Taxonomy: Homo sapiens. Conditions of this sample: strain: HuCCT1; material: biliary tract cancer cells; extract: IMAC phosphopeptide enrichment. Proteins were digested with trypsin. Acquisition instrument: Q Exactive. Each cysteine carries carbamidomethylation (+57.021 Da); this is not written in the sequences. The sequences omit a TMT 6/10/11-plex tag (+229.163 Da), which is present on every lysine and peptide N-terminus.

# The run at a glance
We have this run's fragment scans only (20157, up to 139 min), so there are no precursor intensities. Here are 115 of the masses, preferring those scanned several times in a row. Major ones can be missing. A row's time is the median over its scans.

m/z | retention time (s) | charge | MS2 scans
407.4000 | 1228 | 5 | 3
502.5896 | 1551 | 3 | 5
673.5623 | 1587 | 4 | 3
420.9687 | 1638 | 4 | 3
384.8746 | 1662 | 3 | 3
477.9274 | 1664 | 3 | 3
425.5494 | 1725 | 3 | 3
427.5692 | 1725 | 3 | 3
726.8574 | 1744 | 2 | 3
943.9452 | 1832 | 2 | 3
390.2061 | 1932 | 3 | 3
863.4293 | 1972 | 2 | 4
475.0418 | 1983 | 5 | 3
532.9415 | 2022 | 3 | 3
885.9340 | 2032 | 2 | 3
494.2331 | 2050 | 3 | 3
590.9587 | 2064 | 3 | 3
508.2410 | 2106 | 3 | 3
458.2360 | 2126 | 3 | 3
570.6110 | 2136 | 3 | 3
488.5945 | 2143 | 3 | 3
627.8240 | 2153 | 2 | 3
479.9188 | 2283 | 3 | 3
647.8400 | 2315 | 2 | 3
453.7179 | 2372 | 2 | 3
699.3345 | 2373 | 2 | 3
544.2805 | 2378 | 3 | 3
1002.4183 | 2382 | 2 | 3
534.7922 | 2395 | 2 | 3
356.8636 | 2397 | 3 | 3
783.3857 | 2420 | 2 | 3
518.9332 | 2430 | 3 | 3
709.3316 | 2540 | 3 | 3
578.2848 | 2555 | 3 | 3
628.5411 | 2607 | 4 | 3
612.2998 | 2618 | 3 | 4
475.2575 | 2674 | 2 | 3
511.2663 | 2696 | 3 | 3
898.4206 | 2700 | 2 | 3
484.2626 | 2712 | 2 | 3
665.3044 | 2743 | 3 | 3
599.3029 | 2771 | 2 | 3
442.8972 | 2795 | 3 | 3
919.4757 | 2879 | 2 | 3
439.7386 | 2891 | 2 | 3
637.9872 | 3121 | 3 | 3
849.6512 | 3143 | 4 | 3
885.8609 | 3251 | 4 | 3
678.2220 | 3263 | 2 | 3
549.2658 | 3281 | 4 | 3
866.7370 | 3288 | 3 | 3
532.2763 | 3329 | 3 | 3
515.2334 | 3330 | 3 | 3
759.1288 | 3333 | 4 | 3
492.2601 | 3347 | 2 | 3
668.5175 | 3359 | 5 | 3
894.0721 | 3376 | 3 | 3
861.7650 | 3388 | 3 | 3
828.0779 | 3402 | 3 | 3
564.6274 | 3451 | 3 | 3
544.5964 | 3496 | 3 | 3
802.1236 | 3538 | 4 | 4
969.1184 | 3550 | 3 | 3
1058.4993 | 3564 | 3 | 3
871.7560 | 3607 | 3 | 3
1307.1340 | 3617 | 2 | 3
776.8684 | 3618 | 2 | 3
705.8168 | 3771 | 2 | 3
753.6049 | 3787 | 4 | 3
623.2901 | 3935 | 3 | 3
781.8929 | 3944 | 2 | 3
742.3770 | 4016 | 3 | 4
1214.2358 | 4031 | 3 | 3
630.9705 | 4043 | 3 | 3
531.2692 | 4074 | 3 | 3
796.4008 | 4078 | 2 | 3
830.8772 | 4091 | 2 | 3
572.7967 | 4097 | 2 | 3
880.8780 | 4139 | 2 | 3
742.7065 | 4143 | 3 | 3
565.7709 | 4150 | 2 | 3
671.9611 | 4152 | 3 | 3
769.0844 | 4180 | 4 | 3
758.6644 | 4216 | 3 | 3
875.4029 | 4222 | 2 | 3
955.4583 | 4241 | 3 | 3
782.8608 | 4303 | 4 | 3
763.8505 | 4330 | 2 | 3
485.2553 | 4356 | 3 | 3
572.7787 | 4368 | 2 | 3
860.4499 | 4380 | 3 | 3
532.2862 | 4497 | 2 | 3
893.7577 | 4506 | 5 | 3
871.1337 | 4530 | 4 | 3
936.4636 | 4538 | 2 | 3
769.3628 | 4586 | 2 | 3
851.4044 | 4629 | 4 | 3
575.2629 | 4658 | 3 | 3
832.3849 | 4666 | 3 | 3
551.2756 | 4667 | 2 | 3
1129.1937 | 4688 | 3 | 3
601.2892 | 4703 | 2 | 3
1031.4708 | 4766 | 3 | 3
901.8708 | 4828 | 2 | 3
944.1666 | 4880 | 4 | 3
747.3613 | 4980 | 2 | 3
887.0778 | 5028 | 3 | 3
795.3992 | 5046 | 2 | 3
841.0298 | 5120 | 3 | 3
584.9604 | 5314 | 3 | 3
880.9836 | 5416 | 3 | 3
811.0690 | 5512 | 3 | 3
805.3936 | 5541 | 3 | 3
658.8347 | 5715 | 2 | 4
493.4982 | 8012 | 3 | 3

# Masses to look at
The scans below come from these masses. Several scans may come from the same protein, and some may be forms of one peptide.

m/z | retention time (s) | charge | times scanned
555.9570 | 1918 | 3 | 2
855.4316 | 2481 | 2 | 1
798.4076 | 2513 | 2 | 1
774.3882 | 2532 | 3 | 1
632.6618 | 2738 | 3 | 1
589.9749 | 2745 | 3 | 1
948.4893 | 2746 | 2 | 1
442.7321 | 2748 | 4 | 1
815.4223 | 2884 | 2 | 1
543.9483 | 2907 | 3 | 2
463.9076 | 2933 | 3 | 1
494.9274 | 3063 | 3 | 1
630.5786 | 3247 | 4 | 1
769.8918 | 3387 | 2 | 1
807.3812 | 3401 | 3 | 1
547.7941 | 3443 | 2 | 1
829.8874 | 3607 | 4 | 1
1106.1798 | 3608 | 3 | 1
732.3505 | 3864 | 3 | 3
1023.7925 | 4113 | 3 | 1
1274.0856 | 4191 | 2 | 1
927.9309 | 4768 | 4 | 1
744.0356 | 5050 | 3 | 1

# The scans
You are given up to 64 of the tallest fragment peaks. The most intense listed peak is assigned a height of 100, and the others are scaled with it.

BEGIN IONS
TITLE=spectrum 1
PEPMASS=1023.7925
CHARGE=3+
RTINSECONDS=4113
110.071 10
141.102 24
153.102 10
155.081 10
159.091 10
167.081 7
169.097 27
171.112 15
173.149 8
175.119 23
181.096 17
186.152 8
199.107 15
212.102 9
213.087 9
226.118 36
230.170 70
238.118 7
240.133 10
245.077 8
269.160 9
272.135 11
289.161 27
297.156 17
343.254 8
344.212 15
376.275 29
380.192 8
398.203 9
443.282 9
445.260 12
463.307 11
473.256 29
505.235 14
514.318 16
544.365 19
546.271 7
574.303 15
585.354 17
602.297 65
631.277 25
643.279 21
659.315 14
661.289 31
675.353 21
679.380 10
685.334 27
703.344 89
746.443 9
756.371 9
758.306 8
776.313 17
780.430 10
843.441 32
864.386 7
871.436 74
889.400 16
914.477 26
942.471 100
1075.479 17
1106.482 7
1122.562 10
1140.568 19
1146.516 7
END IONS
Matched peaks:
175.119 y1
289.161 y2
505.235 y4
344.212 b1
473.256 b2
602.297 b3
703.344 b4
871.436 b6
942.471 b7
1140.568 b9
272.135 y2-NH3
661.289 y6-H3PO4
776.313 y7-H3PO4
889.400 y8-H3PO4
1075.479 y9-H3PO4
1146.516 y10-H3PO4
685.334 b4-H2O
1122.562 b9-H2O
445.260 a2
574.303 a3
675.353 a4
843.441 a6
914.477 a7
141.102 internal-PA-CO
169.097 internal-PA
171.112 internal-TP-CO
181.096 internal-TP-H2O
199.107 internal-TP
226.118 internal-PAG
240.133 internal-PAA
297.156 internal-PAGA
398.203 internal-PAGAT
159.091 Imm-W
230.170 intact tag
Call: NEETPAAPTPAGATGGSSAWLDSS[Phospho]SENR
Est. probability: 0.60
Other possibilities: NEETPAAPTPAGATGGSSAWLDS[Phospho]SSENR (prob. 0.35)
These differ only in where the modification sits.
Source protein: Mitochondrial antiviral-signaling protein (MAVS, Q7Z434)

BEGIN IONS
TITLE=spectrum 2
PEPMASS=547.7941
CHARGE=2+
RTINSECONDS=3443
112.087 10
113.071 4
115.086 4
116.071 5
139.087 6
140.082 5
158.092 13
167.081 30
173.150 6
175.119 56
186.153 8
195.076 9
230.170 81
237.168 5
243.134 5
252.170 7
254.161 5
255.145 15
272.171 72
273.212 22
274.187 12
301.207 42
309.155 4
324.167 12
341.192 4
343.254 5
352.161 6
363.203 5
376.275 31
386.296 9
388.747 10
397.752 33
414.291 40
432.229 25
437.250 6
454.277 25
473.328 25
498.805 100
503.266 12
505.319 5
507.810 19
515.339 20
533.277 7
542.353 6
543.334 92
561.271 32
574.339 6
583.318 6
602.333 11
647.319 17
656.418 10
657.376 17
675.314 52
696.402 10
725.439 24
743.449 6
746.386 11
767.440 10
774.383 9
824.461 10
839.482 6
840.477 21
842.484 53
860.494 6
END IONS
Matched peaks:
175.119 y1
272.171 y2
301.207 b1
414.291 b2
543.334 b3
656.418 b4
158.092 y1-NH3
254.161 y2-H2O
255.145 y2-NH3
341.192 y3-H3PO4
454.277 y4-H3PO4
583.318 y5-H3PO4
696.402 y6-H3PO4
725.439 b5-H3PO4
273.212 a1
386.296 a2
515.339 a3
498.805 parent-H3PO4^2
243.134 internal-LE
112.087 Imm-R-NH3
230.170 intact tag
Call: ALEIS[Phospho]PR
Est. probability: 0.99
Source protein: Structure-specific endonuclease subunit SLX4 (SLX4, Q8IY92)

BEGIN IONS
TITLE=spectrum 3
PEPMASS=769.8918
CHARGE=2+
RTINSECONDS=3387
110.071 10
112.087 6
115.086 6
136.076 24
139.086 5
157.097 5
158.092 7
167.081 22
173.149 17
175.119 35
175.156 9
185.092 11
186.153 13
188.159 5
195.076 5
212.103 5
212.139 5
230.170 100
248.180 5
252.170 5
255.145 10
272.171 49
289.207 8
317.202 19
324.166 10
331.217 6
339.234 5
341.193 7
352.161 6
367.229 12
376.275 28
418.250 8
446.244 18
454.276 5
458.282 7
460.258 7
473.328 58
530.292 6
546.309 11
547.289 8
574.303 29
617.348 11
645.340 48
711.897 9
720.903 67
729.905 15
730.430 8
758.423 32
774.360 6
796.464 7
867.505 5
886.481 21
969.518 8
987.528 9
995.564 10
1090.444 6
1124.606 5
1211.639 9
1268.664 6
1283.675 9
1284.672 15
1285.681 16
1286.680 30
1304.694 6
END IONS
Matched peaks:
175.119 y1
272.171 y2
317.202 b1
446.244 b2
574.303 b3
645.340 b4
758.423 b5
886.481 b6
987.528 b7
158.092 y1-NH3
255.145 y2-NH3
341.193 y3-H3PO4
454.276 y4-H3PO4
796.464 y7-H3PO4
867.505 y8-H3PO4
995.564 y9-H3PO4
1124.606 y10-H3PO4
969.518 b7-H2O
289.207 a1
418.250 a2
546.309 a3
617.348 a4
730.430 a5
720.903 parent-H3PO4^2
112.087 Imm-R-NH3
230.170 intact tag
Call: SEQALQTLS[Phospho]PR
Est. probability: 0.99
Source protein: Mitochondrial antiviral-signaling protein (MAVS, Q7Z434)

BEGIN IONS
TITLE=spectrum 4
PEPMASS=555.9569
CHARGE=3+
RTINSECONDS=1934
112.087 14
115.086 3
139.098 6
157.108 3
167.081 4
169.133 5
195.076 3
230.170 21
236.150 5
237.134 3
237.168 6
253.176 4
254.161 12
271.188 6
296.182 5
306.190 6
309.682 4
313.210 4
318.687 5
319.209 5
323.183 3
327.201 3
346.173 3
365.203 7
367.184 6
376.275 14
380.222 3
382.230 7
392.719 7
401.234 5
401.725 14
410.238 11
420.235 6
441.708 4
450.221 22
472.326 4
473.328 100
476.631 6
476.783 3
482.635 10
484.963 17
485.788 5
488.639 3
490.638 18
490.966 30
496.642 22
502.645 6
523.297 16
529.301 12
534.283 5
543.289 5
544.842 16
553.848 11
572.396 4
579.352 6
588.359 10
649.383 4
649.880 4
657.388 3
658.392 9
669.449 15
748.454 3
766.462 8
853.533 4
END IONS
Matched peaks:
376.275 y1
473.328 y2
237.168 y2^2
572.396 y3
579.352 y8-H3PO4^2
523.297 parent-H3PO4^3
112.087 Imm-R-NH3
230.170 intact tag
Call: T[Phospho]FAT[Phospho]RQVPK
Est. probability: 0.35
Source protein: N-acetyltransferase ESCO2 (ESCO2, Q56NI9), if the peptide is right

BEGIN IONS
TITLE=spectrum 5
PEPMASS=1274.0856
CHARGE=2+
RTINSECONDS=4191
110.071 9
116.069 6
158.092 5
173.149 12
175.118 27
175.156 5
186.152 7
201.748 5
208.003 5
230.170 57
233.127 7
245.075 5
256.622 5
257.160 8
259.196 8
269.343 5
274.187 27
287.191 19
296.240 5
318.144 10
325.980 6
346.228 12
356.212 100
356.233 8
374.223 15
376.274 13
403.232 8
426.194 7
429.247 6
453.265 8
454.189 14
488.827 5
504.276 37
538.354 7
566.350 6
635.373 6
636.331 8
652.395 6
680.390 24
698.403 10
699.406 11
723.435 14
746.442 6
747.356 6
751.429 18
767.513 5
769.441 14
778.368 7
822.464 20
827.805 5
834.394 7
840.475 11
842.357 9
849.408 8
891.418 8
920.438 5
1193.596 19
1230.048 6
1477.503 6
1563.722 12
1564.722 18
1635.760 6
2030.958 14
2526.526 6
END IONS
Matched peaks:
175.118 y1
274.187 y2
403.232 y3
504.276 y4
747.356 y6
834.394 y7
287.191 b1
454.189 b2
778.368 b5
849.408 b6
920.438 b7
158.092 y1-NH3
257.160 y2-NH3
1563.722 y14-CH4SO
356.212 b2-H3PO4
453.265 b3-H3PO4
566.350 b4-H3PO4
680.390 b5-H3PO4
751.429 b6-H3PO4
822.464 b7-H3PO4
259.196 a1
426.194 a2
318.144 internal-PYG
230.170 intact tag
1564.722 y14-CH4SO M+1
Call: GS[Phospho]PLNAAPYGIESM[Oxidation]SQDTEVR
Est. probability: 0.99
Source protein: Tyrosine-protein phosphatase non-receptor type 1 (PTPN1, P18031)

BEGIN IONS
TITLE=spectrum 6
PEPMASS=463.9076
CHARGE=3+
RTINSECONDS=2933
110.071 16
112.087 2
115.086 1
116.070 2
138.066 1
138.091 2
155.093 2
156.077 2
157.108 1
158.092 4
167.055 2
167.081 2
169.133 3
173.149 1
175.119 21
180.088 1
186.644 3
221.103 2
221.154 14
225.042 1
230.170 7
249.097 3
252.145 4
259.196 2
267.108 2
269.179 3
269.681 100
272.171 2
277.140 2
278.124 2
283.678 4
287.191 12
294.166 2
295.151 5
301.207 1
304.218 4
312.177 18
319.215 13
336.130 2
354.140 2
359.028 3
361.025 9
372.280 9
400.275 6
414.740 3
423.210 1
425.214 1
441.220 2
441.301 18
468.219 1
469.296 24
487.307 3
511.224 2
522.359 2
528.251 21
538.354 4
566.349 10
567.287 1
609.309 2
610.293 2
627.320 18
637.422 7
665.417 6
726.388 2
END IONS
Matched peaks:
175.119 y1
312.177 y2
441.220 y3
528.251 y4
627.320 y5
726.388 y6
287.191 b1
400.275 b2
157.108 y1-H2O
158.092 y1-NH3
294.166 y2-H2O
295.151 y2-NH3
423.210 y3-H2O
511.224 y4-NH3
609.309 y5-H2O
610.293 y5-NH3
469.296 b3-H3PO4
566.349 b4-H3PO4
665.417 b5-H3PO4
259.196 a1
372.280 a2
249.097 internal-EH-H2O
267.108 internal-EH
336.130 internal-SEH-H2O
354.140 internal-SEH
110.071 Imm-H
112.087 Imm-R-NH3
230.170 intact tag
Call: GIS[Phospho]PVVSEHR
Est. probability: 0.99
Source protein: Ataxin-2 (ATXN2, Q99700)

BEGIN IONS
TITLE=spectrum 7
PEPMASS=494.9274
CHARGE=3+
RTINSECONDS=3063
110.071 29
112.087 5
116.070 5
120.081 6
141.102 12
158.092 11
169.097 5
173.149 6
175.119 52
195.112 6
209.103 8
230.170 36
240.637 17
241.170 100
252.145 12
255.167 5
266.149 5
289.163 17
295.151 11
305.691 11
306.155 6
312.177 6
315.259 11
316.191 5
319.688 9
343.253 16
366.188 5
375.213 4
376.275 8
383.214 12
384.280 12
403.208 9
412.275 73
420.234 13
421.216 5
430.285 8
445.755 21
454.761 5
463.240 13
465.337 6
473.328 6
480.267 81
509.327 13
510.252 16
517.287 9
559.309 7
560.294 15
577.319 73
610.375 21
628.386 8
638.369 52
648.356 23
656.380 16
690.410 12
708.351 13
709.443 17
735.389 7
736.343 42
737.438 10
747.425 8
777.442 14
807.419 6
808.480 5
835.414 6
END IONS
Matched peaks:
175.119 y1
312.177 y2
383.214 y3
480.267 y4
240.637 y4^2
577.319 y5
289.163 y5^2
648.356 y6
747.425 y7
343.253 b1
510.252 b2
736.343 b4
835.414 b5
158.092 y1-NH3
295.151 y2-NH3
366.188 y3-NH3
463.240 y4-NH3
560.294 y5-NH3
412.275 b2-H3PO4
509.327 b3-H3PO4
638.369 b4-H3PO4
737.438 b5-H3PO4
808.480 b6-H3PO4
315.259 a1
708.351 a4
807.419 a5
141.102 internal-AP-CO
169.097 internal-AP
195.112 internal-PP
209.103 internal-AH
266.149 internal-APP
306.155 internal-PAH
403.208 internal-PPAH
110.071 Imm-H
112.087 Imm-R-NH3
230.170 intact tag
Call: LS[Phospho]PEVAPPAHR
Est. probability: 0.99
Source protein: Smad nuclear-interacting protein 1 (SNIP1, Q8TAD8)

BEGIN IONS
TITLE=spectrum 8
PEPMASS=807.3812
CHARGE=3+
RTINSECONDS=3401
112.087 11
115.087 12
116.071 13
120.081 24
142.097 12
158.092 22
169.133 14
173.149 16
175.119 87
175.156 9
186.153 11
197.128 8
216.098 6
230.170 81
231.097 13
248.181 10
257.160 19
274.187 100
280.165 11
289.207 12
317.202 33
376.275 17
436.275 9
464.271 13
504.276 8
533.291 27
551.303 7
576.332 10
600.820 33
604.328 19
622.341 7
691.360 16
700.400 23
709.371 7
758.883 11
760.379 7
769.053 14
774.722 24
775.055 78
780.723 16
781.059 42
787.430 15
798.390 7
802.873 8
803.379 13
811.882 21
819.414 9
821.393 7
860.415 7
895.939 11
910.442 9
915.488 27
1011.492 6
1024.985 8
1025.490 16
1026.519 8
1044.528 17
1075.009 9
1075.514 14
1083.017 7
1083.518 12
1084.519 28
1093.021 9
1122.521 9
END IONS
Matched peaks:
175.119 y1
274.187 y2
504.276 y4
700.400 y6
787.430 y7
915.488 y9
1044.528 y10
600.820 y11^2
317.202 b1
464.271 b2
551.303 b3
622.341 b4
709.371 b5
158.092 y1-NH3
257.160 y2-NH3
1026.519 y10-H2O
533.291 b3-H2O
604.328 b4-H2O
691.360 b5-H2O
819.414 b6-H2O
1122.521 b9-H3PO4
811.882 b14-H3PO4^2
860.415 b15-H3PO4^2
1024.985 b18-H3PO4^2
289.207 a1
436.275 a2
774.722 parent-H3PO4^3
169.133 internal-PV-CO
197.128 internal-PV
216.098 internal-SQ
231.097 internal-TE
112.087 Imm-R-NH3
120.081 Imm-F
230.170 intact tag
1025.490 b18-H3PO4^2 M+1
Call: SFSASQS[Phospho]TDREGASPVTEVR
Est. probability: 0.60
Other possibilities: SFSASQST[Phospho]DREGASPVTEVR (prob. 0.35); SFSAS[Phospho]QSTDREGASPVTEVR (prob. 0.05)
These differ only in where the modification sits.
Source protein: Zinc finger and BTB domain-containing protein 21 (ZBTB21, Q9ULJ3)

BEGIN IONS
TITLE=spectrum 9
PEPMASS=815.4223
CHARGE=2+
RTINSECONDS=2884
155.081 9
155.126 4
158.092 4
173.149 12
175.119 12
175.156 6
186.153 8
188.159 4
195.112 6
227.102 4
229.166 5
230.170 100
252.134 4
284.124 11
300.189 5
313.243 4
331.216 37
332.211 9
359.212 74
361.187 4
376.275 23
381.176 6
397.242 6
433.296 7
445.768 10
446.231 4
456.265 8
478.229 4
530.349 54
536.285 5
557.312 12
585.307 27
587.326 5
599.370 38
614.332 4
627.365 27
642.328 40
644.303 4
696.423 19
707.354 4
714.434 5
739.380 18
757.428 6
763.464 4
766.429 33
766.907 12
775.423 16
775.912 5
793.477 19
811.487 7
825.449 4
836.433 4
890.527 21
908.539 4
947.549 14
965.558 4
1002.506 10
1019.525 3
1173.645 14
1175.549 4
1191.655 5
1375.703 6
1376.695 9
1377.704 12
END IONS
Matched peaks:
376.275 y1
433.296 y2
530.349 y3
446.231 y6^2
359.212 b1
456.265 b2
585.307 b3
642.328 b4
739.380 b5
836.433 b6
599.370 y4-H3PO4
696.423 y5-H3PO4
793.477 y6-H3PO4
397.242 y6-H3PO4^2
890.527 y7-H3PO4
445.768 y7-H3PO4^2
947.549 y8-H3PO4
1173.645 y10-H3PO4
587.326 y10-H3PO4^2
1002.506 b8-H3PO4
331.216 a1
557.312 a3
614.332 a4
766.429 parent-H3PO4^2
155.081 internal-GP
195.112 internal-PP
227.102 internal-PE
252.134 internal-GPP
284.124 internal-PEG
381.176 internal-PEGP
478.229 internal-PEGPP
230.170 intact tag
Call: EPEGPPPS[Phospho]PGK
Est. probability: 0.99
Source protein: Forkhead box protein L2 (FOXL2, P58012)

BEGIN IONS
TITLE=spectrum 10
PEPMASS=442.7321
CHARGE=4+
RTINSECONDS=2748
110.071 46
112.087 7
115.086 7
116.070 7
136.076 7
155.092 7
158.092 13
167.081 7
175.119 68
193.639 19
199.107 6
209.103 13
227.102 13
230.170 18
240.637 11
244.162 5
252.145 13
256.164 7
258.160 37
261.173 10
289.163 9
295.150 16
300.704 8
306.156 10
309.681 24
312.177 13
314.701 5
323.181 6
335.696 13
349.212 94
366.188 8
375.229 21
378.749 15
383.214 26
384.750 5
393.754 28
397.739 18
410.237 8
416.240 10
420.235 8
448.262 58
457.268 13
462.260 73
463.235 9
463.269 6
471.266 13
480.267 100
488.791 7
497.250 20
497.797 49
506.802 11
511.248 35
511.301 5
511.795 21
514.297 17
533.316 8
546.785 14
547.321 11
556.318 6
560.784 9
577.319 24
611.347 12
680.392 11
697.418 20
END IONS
Relative to scan 7, the neutral mass is about 285.14 Da heavier. Recurring here: scan 7's y1, y2, y3, y4, y4^2, y5 and y5^2.
Matched peaks:
175.119 y1
312.177 y2
383.214 y3
480.267 y4
240.637 y4^2
577.319 y5
289.163 y5^2
258.160 b2^2
314.701 b3^2
511.248 b6^2
560.784 b7^2
158.092 y1-NH3
295.150 y2-NH3
366.188 y3-NH3
697.418 b4-H3PO4
349.212 b4-H3PO4^2
397.739 b5-H3PO4^2
462.260 b6-H3PO4^2
511.795 b7-H3PO4^2
199.107 internal-PE-CO
209.103 internal-AH
227.102 internal-PE
306.156 internal-PAH
110.071 Imm-H
112.087 Imm-R-NH3
230.170 intact tag
Call: ERLS[Phospho]PEVAPPAHR
Est. probability: 0.99
Source protein: Smad nuclear-interacting protein 1 (SNIP1, Q8TAD8)

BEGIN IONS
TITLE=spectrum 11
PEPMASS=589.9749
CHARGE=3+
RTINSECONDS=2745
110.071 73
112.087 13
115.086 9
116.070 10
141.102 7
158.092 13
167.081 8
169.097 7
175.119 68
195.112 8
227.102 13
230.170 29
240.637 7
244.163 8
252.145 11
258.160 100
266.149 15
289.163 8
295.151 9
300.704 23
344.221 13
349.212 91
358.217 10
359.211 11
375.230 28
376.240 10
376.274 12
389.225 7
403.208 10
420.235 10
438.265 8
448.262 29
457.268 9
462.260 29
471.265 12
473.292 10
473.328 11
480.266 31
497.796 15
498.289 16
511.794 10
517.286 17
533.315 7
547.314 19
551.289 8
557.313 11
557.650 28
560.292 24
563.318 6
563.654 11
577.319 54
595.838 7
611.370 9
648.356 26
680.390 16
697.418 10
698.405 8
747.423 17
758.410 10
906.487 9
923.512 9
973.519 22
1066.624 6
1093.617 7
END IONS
The same neutral mass as scan 10, at another charge and at about the same time. The peaks in common include that scan's b2^2, y1, y4, y4^2, y5 and y5^2.
Matched peaks:
175.119 y1
480.266 y4
240.637 y4^2
577.319 y5
289.163 y5^2
648.356 y6
747.423 y7
973.519 y9
359.211 b1
258.160 b2^2
158.092 y1-NH3
295.151 y2-NH3
560.292 y5-NH3
498.289 b2-NH3
611.370 b3-NH3
697.418 b4-H3PO4
349.212 b4-H3PO4^2
923.512 b6-H3PO4
462.260 b6-H3PO4^2
511.794 b7-H3PO4^2
1093.617 b8-H3PO4
547.314 b8-H3PO4^2
595.838 b9-H3PO4^2
557.313 parent-H3PO4^3
141.102 internal-AP-CO
169.097 internal-AP
195.112 internal-PP
227.102 internal-PE
266.149 internal-APP
403.208 internal-PPAH
110.071 Imm-H
112.087 Imm-R-NH3
230.170 intact tag
Call: ERLS[Phospho]PEVAPPAHR
Est. probability: 0.99
Source protein: Smad nuclear-interacting protein 1 (SNIP1, Q8TAD8)

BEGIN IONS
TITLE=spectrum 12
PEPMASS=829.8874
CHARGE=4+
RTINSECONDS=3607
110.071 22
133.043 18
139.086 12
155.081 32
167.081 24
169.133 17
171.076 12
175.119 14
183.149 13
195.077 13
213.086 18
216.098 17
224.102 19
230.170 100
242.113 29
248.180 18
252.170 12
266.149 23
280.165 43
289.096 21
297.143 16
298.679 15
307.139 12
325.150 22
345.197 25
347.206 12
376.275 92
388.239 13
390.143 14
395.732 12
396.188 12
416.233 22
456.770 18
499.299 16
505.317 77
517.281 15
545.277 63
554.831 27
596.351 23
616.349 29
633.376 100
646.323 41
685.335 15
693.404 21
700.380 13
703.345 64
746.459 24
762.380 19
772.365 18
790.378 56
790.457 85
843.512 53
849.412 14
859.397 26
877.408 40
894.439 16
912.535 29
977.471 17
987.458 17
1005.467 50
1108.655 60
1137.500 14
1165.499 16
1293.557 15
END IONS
Matched peaks:
376.275 y1
505.317 y2
633.376 y3
746.459 y4
843.512 y5
345.197 b1
416.233 b2
545.277 b3
646.323 b4
703.345 b5
790.378 b6
877.408 b7
1005.467 b8
1165.499 b9
1293.557 b10
616.349 y3-NH3
912.535 y6-H3PO4
456.770 y6-H3PO4^2
1108.655 y8-H3PO4
554.831 y8-H3PO4^2
685.335 b5-H2O
772.365 b6-H2O
859.397 b7-H2O
987.458 b8-H2O
388.239 a2
517.281 a3
762.380 a6
849.412 a7
977.471 a8
1137.500 a9
155.081 internal-PG
216.098 internal-SQ
224.102 internal-PGS-H2O
242.113 internal-PGS
289.096 internal-QC
390.143 internal-CQT
133.043 Imm-C(cam)
230.170 intact tag
Call: DAETGSSQCQTPGSTASSEPVS[Phospho]PLQEK
Est. probability: 0.99
Source protein: Rho GTPase-activating protein 32 (ARHGAP32, A7KAX9)

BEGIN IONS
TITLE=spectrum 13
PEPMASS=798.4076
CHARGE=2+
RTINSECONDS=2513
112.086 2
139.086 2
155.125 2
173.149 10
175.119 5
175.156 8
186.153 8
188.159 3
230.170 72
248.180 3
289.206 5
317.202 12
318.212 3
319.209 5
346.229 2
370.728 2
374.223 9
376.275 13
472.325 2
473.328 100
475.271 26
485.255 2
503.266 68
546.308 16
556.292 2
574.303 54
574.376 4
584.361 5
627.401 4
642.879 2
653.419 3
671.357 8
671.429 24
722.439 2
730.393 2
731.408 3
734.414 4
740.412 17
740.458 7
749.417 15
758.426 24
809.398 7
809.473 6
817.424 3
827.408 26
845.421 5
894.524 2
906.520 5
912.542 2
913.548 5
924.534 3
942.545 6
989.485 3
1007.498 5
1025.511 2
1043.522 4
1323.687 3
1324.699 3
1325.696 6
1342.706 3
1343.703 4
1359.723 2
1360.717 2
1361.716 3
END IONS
Matched peaks:
376.275 y1
473.328 y2
574.376 y3
671.429 y4
317.202 b1
374.223 b2
503.266 b3
574.303 b4
671.357 b5
653.419 y4-H2O
370.728 y5-H3PO4^2
924.534 y7-H3PO4
485.255 b3-H2O
556.292 b4-H2O
827.408 b7-H3PO4
1025.511 b9-H3PO4
289.206 a1
346.229 a2
475.271 a3
546.308 a4
749.417 parent-H3PO4^2
230.170 intact tag
Call: SGEAPSS[Phospho]PTPK
Est. probability: 0.98
Source protein: DNA ligase 3 (LIG3, P49916)

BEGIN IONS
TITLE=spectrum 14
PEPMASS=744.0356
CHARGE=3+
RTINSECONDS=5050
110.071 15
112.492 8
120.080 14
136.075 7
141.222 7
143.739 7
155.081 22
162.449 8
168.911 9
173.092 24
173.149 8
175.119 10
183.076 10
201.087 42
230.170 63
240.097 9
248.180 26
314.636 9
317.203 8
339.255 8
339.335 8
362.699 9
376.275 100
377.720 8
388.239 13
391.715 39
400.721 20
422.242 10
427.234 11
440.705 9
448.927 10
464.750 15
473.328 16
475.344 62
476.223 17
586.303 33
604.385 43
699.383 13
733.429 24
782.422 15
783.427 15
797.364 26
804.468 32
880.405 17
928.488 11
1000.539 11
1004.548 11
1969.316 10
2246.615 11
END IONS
Matched peaks:
376.275 y1
475.344 y2
604.385 y3
733.429 y4
804.468 y5
1004.548 y7
317.203 b1
388.239 b2
797.364 b5
586.303 b4-H3PO4
699.383 b5-H3PO4
880.405 b6-H2O
928.488 b8-H3PO4
155.081 internal-TA-H2O
173.092 internal-TA
183.076 internal-AE-H2O
201.087 internal-AE
230.170 intact tag
Call: SAS[Phospho]ELTAGAEAEAEEVK
Est. probability: 0.99
Source protein: Testis-specific Y-encoded-like protein 1 (TSPYL1, Q9H0U9)

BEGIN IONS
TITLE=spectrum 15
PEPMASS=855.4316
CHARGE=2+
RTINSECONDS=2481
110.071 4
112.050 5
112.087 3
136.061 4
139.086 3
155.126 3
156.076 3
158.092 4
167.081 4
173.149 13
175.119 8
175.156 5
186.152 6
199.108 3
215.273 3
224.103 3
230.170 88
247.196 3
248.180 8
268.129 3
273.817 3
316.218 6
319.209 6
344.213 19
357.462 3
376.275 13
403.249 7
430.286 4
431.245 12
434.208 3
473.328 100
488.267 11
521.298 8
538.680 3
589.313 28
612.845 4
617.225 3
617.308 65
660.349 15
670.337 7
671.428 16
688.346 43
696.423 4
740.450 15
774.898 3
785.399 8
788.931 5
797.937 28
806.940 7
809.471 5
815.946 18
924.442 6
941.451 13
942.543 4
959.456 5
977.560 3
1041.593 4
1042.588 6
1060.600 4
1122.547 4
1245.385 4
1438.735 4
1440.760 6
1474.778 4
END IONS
Against scan 13, this peptide measures about 114.05 Da heavier. The peaks in common include scan 13's y1, y2 and y4. Moved by the same mass: scan 13's b1 to 431.245 (b2 here), b2 to 488.267 (b3 here), b3 to 617.308 (b4 here), b4 to 688.346 (b5 here), b5 to 785.399 (b6 here).
Matched peaks:
376.275 y1
473.328 y2
671.428 y4
344.213 b1
431.245 b2
488.267 b3
617.308 b4
688.346 b5
785.399 b6
740.450 y5-H3PO4
670.337 b5-H2O
941.451 b8-H3PO4
316.218 a1
403.249 a2
589.313 a4
660.349 a5
199.108 internal-PT
230.170 intact tag
Call: NSGEAPSS[Phospho]PTPK
Est. probability: 0.90
Other possibilities: NSGEAPSSPT[Phospho]PK (prob. 0.05)
These differ only in where the modification sits.
Source protein: DNA ligase 3 (LIG3, P49916)

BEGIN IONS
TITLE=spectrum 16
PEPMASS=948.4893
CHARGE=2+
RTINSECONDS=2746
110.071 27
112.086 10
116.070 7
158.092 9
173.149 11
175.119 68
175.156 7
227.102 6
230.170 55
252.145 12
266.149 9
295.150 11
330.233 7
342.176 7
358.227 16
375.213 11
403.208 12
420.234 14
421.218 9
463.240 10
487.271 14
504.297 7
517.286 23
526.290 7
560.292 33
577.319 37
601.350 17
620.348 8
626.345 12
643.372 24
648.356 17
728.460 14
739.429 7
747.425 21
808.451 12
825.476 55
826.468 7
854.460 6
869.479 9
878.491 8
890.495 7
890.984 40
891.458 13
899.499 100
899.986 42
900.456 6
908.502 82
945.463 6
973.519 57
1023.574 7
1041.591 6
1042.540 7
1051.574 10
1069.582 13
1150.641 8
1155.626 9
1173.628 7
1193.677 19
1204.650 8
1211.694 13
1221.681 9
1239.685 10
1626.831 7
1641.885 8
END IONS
Against scan 11, this peptide measures about 128.06 Da heavier. The peaks in common include that scan's y1, y5, y6, y7 and y9. Moved by the same mass: that scan's b1 to 487.271 (b2 here).
Matched peaks:
175.119 y1
577.319 y5
648.356 y6
747.425 y7
973.519 y9
358.227 b1
487.271 b2
643.372 b3
158.092 y1-NH3
295.150 y2-NH3
463.240 y4-NH3
560.292 y5-NH3
1042.540 y10-H3PO4
1155.626 y11-H3PO4
626.345 b3-NH3
739.429 b4-NH3
825.476 b5-H3PO4
1051.574 b7-H3PO4
526.290 b7-H3PO4^2
1150.641 b8-H3PO4
1221.681 b9-H3PO4
330.233 a1
899.499 parent-H3PO4^2
227.102 internal-PE
266.149 internal-APP
403.208 internal-PPAH
110.071 Imm-H
112.086 Imm-R-NH3
230.170 intact tag
Call: QERLS[Phospho]PEVAPPAHR
Est. probability: 0.99
Source protein: Smad nuclear-interacting protein 1 (SNIP1, Q8TAD8)

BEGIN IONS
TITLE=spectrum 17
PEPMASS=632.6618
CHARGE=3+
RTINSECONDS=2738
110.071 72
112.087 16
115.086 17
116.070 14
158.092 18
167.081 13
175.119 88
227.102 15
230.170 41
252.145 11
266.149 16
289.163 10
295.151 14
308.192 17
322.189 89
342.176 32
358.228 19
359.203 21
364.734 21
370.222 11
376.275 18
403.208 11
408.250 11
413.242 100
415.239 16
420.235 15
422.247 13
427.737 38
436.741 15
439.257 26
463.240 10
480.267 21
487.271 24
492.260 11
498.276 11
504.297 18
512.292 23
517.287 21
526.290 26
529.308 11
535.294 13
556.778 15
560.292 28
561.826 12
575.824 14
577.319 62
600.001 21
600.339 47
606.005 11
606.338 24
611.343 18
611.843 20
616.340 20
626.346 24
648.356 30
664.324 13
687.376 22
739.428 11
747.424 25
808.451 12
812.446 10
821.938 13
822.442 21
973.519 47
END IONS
Same neutral mass as scan 16, at another charge and at about the same time. The peaks in common include that scan's b1, b2, y1, y5, y6, y7 and y9.
Matched peaks:
175.119 y1
480.267 y4
577.319 y5
289.163 y5^2
648.356 y6
747.424 y7
973.519 y9
358.228 b1
487.271 b2
322.189 b3^2
158.092 y1-NH3
295.151 y2-NH3
463.240 y4-NH3
560.292 y5-NH3
626.346 b3-NH3
739.428 b4-NH3
370.222 b4-NH3^2
413.242 b5-H3PO4^2
526.290 b7-H3PO4^2
575.824 b8-H3PO4^2
611.343 b9-H3PO4^2
812.446 b13-H3PO4^2
600.001 parent-H3PO4^3
227.102 internal-PE
266.149 internal-APP
403.208 internal-PPAH
110.071 Imm-H
112.087 Imm-R-NH3
230.170 intact tag
611.843 b9-H3PO4^2 M+1
Call: QERLS[Phospho]PEVAPPAHR
Est. probability: 0.99
Source protein: Smad nuclear-interacting protein 1 (SNIP1, Q8TAD8)

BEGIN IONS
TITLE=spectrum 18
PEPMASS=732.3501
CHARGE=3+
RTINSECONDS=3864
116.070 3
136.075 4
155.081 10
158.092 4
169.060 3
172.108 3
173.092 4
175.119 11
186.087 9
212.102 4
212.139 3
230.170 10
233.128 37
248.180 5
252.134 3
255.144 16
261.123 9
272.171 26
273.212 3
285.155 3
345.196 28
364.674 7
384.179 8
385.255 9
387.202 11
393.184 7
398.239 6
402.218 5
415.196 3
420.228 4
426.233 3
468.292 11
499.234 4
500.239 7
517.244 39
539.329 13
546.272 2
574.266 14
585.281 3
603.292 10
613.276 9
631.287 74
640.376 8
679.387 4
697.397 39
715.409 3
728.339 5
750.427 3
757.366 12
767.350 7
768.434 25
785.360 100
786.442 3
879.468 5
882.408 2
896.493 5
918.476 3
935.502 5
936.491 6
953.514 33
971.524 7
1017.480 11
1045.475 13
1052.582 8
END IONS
Matched peaks:
175.119 y1
345.196 b1
546.272 b3
603.292 b4
158.092 y1-NH3
585.281 b4-H2O
230.170 intact tag
Call: DSNGPSDPGGGIEMSEFIR at M+1
Est. probability: 0.35
Source protein: Pecanex-like protein 1 (PCNX1, Q96RV3), if the peptide is right

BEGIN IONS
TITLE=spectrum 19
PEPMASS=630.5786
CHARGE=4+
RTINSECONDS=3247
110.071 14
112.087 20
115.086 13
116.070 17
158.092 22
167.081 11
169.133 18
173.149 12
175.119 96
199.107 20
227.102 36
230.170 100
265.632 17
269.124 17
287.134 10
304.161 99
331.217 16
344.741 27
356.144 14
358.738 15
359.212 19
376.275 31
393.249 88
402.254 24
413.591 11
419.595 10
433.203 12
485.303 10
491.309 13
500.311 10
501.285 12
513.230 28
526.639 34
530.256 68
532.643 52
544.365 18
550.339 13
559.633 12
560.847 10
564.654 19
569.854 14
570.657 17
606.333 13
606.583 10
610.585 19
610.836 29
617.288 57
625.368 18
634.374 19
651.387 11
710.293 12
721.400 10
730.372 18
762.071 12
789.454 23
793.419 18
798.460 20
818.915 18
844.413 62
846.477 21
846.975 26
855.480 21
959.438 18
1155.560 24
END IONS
Matched peaks:
175.119 y1
304.161 y2
433.203 y3
530.256 y4
265.632 y4^2
617.288 y5
730.372 y6
844.413 y7
959.438 y8
1155.560 y10
818.915 y14^2
359.212 b1
358.738 b2^2
158.092 y1-NH3
287.134 y2-NH3
513.230 y4-NH3
393.249 b3-H3PO4^2
491.309 b5-H3PO4^2
789.454 b10-H3PO4^2
846.477 b11-H3PO4^2
331.217 a1
855.480 a3
199.107 internal-EP-CO
227.102 internal-EP
356.144 internal-PEE
112.087 Imm-R-NH3
230.170 intact tag
846.975 b11-H3PO4^2 M+1
Call: EKS[Phospho]PVREPVDNLSPEER
Est. probability: 0.99
Source protein: Probable RNA-binding protein 23 (RBM23, Q86U06)

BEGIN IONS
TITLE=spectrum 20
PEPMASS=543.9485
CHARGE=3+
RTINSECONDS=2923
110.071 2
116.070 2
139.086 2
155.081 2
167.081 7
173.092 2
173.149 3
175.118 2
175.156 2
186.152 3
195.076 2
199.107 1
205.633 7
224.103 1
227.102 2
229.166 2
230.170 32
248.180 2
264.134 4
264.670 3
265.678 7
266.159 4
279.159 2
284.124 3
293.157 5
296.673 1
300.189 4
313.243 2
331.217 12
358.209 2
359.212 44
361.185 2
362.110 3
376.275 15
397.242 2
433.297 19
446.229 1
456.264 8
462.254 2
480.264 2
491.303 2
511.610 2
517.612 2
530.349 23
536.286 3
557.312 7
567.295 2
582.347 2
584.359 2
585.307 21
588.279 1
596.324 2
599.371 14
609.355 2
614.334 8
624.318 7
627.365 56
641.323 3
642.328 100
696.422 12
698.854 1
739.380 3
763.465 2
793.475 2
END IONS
The same neutral mass as scan 9, in a different charge state. Recurring here: that scan's b2, b3, b4, b5, y1, y2, y3 and y6^2.
Matched peaks:
376.275 y1
433.297 y2
530.349 y3
265.678 y3^2
446.229 y6^2
359.212 b1
456.264 b2
585.307 b3
642.328 b4
739.380 b5
599.371 y4-H3PO4
300.189 y4-H3PO4^2
696.422 y5-H3PO4
793.475 y6-H3PO4
397.242 y6-H3PO4^2
567.295 b3-H2O
624.318 b4-H2O
331.217 a1
557.312 a3
614.334 a4
155.081 internal-GP
199.107 internal-PE-CO
227.102 internal-PE
284.124 internal-PEG
362.110 internal-PPS[Phospho]
230.170 intact tag
Call: EPEGPPPS[Phospho]PGK
Est. probability: 0.99
Source protein: Forkhead box protein L2 (FOXL2, P58012)

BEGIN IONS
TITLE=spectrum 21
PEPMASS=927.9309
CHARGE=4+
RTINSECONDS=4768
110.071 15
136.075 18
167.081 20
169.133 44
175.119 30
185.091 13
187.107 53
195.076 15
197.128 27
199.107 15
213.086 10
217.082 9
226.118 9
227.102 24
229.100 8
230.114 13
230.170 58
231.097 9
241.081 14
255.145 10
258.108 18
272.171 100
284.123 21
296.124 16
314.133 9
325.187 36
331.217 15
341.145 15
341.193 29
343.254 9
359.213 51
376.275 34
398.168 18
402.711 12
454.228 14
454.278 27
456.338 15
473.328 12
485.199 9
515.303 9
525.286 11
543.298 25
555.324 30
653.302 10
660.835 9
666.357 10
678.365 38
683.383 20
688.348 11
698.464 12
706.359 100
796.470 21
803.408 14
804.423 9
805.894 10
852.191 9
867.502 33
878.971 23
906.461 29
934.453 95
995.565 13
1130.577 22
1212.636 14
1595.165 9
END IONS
Matched peaks:
175.119 y1
272.171 y2
653.302 y5
359.213 b1
543.298 b3
706.359 b4
803.408 b5
934.453 b6
1130.577 b8
255.145 y2-NH3
341.193 y3-H3PO4
454.278 y4-H3PO4
555.324 y5-H3PO4
683.383 y6-H3PO4
796.470 y7-H3PO4
867.502 y8-H3PO4
995.565 y9-H3PO4
525.286 b3-H2O
688.348 b4-H2O
331.217 a1
515.303 a3
678.365 a4
906.461 a6
167.081 internal-PS-H2O
169.133 internal-PV-CO
185.091 internal-PS
197.128 internal-PV
199.107 internal-PE-CO
213.086 internal-ET-H2O
217.082 internal-ES
227.102 internal-PE
229.100 internal-PM
230.114 internal-TQ
231.097 internal-ET
258.108 internal-QE
284.123 internal-PGE
296.124 internal-PES-H2O
314.133 internal-PES
325.187 internal-PVQ
398.168 internal-PGEN
454.228 internal-PVQE
485.199 internal-PGENS
136.075 Imm-Y
230.170 intact tag
Call: EPSYPMPVQETQAPESPGENSEQALQTLS[Phospho]PR at M+2
Est. probability: 0.99
Source protein: Mitochondrial antiviral-signaling protein (MAVS, Q7Z434)

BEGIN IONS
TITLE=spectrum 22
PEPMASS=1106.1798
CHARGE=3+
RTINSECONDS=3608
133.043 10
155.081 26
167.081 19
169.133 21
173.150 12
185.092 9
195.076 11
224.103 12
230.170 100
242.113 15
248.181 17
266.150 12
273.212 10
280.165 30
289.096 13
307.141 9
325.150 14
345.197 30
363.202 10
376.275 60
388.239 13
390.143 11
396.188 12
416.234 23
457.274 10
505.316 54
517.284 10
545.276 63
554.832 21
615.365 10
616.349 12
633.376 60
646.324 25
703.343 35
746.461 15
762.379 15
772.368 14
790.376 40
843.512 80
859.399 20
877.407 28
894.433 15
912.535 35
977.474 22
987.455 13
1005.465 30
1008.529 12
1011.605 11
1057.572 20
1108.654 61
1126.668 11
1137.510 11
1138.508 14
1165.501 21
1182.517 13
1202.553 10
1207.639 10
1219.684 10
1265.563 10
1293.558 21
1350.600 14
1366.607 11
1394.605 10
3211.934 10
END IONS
The same neutral mass as scan 12, in a different charge state and at about the same time. Recurring here: that scan's b8, b9, b10, y1, y2, y3, y4 and y5.
Matched peaks:
376.275 y1
505.316 y2
633.376 y3
746.461 y4
843.512 y5
345.197 b1
416.234 b2
545.276 b3
646.324 b4
703.343 b5
790.376 b6
877.407 b7
1005.465 b8
1165.501 b9
1293.558 b10
1394.605 b11
615.365 y3-H2O
616.349 y3-NH3
912.535 y6-H3PO4
1011.605 y7-H3PO4
1108.654 y8-H3PO4
554.832 y8-H3PO4^2
772.368 b6-H2O
859.399 b7-H2O
987.455 b8-H2O
388.239 a2
517.284 a3
762.379 a6
977.474 a8
1137.510 a9
1265.563 a10
1366.607 a11
155.081 internal-PG
224.103 internal-PGS-H2O
242.113 internal-PGS
289.096 internal-QC
390.143 internal-CQT
133.043 Imm-C(cam)
230.170 intact tag
1138.508 a9 M+1
Call: DAETGSSQCQTPGSTASSEPVS[Phospho]PLQEK
Est. probability: 0.99
Source protein: Rho GTPase-activating protein 32 (ARHGAP32, A7KAX9)

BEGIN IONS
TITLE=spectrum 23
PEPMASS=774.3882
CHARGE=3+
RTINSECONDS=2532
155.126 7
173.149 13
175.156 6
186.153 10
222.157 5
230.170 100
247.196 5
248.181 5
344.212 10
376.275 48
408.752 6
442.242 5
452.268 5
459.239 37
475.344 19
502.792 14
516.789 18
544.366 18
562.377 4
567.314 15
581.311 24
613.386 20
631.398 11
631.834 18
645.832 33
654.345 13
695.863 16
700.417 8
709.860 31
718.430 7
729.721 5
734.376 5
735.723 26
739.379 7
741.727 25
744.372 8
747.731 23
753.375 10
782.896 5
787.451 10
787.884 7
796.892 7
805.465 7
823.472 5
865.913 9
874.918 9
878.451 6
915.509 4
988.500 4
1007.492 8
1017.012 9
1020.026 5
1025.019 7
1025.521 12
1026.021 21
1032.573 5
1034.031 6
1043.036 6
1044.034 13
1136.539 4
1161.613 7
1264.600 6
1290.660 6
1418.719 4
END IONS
Matched peaks:
376.275 y1
475.344 y2
562.377 y3
344.212 b1
459.239 b2
408.752 b3^2
452.268 b4^2
1032.573 b5
516.789 b5^2
1161.613 b6
581.311 b6^2
1290.660 b7
645.832 b7^2
1418.719 b8
709.860 b8^2
753.375 b9^2
796.892 b10^2
544.366 y3-H2O
631.398 y4-H3PO4
718.430 y5-H3PO4
805.465 y6-H3PO4
744.372 b9-H2O^2
787.884 b10-H2O^2
874.918 b12-H3PO4^2
741.727 parent-H3PO4^3
230.170 intact tag
Call: NDKSEEEQSSS[Phospho]SVK
Est. probability: 0.50
Other possibilities: NDKSEEEQSSSS[Phospho]VK (prob. 0.40); NDKSEEEQSS[Phospho]SSVK (prob. 0.05)
These differ only in where the modification sits.
Source protein: Heterogeneous nuclear ribonucleoproteins C1/C2 (HNRNPC, P07910)

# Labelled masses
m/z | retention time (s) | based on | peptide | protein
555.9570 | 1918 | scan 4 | T[Phospho]FAT[Phospho]RQVPK (only a guess) | ESCO2, if the peptide is right
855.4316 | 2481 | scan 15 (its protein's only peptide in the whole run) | NSGEAPSS[Phospho]PTPK (site uncertain) | LIG3 (rests on one peptide)
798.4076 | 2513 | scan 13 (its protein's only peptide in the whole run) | SGEAPSS[Phospho]PTPK | LIG3 (rests on one peptide)
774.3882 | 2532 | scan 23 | NDKSEEEQSSS[Phospho]SVK (site uncertain) | HNRNPC
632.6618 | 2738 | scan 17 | QERLS[Phospho]PEVAPPAHR | SNIP1
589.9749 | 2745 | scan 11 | ERLS[Phospho]PEVAPPAHR | SNIP1
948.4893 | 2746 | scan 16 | QERLS[Phospho]PEVAPPAHR | SNIP1
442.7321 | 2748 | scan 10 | ERLS[Phospho]PEVAPPAHR | SNIP1
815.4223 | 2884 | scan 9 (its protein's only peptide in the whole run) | EPEGPPPS[Phospho]PGK | FOXL2 (rests on one peptide)
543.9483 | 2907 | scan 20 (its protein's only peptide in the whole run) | EPEGPPPS[Phospho]PGK | FOXL2 (rests on one peptide)
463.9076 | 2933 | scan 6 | GIS[Phospho]PVVSEHR | ATXN2
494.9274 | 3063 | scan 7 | LS[Phospho]PEVAPPAHR | SNIP1
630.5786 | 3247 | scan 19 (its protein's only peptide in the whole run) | EKS[Phospho]PVREPVDNLSPEER | RBM23 (rests on one peptide)
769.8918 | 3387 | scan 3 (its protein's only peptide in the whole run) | SEQALQTLS[Phospho]PR | MAVS (rests on one peptide)
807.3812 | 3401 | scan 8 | SFSASQS[Phospho]TDREGASPVTEVR (site uncertain) | ZBTB21
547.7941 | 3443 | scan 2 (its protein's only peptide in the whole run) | ALEIS[Phospho]PR | SLX4 (rests on one peptide)
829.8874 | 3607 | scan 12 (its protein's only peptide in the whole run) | DAETGSSQCQTPGSTASSEPVS[Phospho]PLQEK | ARHGAP32 (rests on one peptide)
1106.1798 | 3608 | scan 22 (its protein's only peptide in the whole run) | DAETGSSQCQTPGSTASSEPVS[Phospho]PLQEK | ARHGAP32 (rests on one peptide)
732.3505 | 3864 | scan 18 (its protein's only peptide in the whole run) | DSNGPSDPGGGIEMSEFIR at M+1 (only a guess) | PCNX1, if the peptide is right (rests on one peptide)
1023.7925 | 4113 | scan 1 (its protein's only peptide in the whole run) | NEETPAAPTPAGATGGSSAWLDSS[Phospho]SENR (site uncertain) | MAVS (rests on one peptide)
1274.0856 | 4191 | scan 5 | GS[Phospho]PLNAAPYGIESM[Oxidation]SQDTEVR | PTPN1
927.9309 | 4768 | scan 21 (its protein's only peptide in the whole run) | EPSYPMPVQETQAPESPGENSEQALQTLS[Phospho]PR at M+2 | MAVS (rests on one peptide)
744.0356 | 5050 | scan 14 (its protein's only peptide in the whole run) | SAS[Phospho]ELTAGAEAEAEEVK | TSPYL1 (rests on one peptide)

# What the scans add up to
- Scans 1, 3 and 21: 3 peptides of Mitochondrial antiviral-signaling protein (MAVS, Q7Z434). These scans cover residues 137-167 and 385-412 of its 540 residues.
- Scans 7, 10, 11, 16 and 17: 3 peptides of Smad nuclear-interacting protein 1 (SNIP1, Q8TAD8). These scans cover residues 31-44 of its 396 residues.
- Scans 13 and 15: 2 peptides of DNA ligase 3 (LIG3, P49916). These scans cover residues 235-246 of its 1009 residues.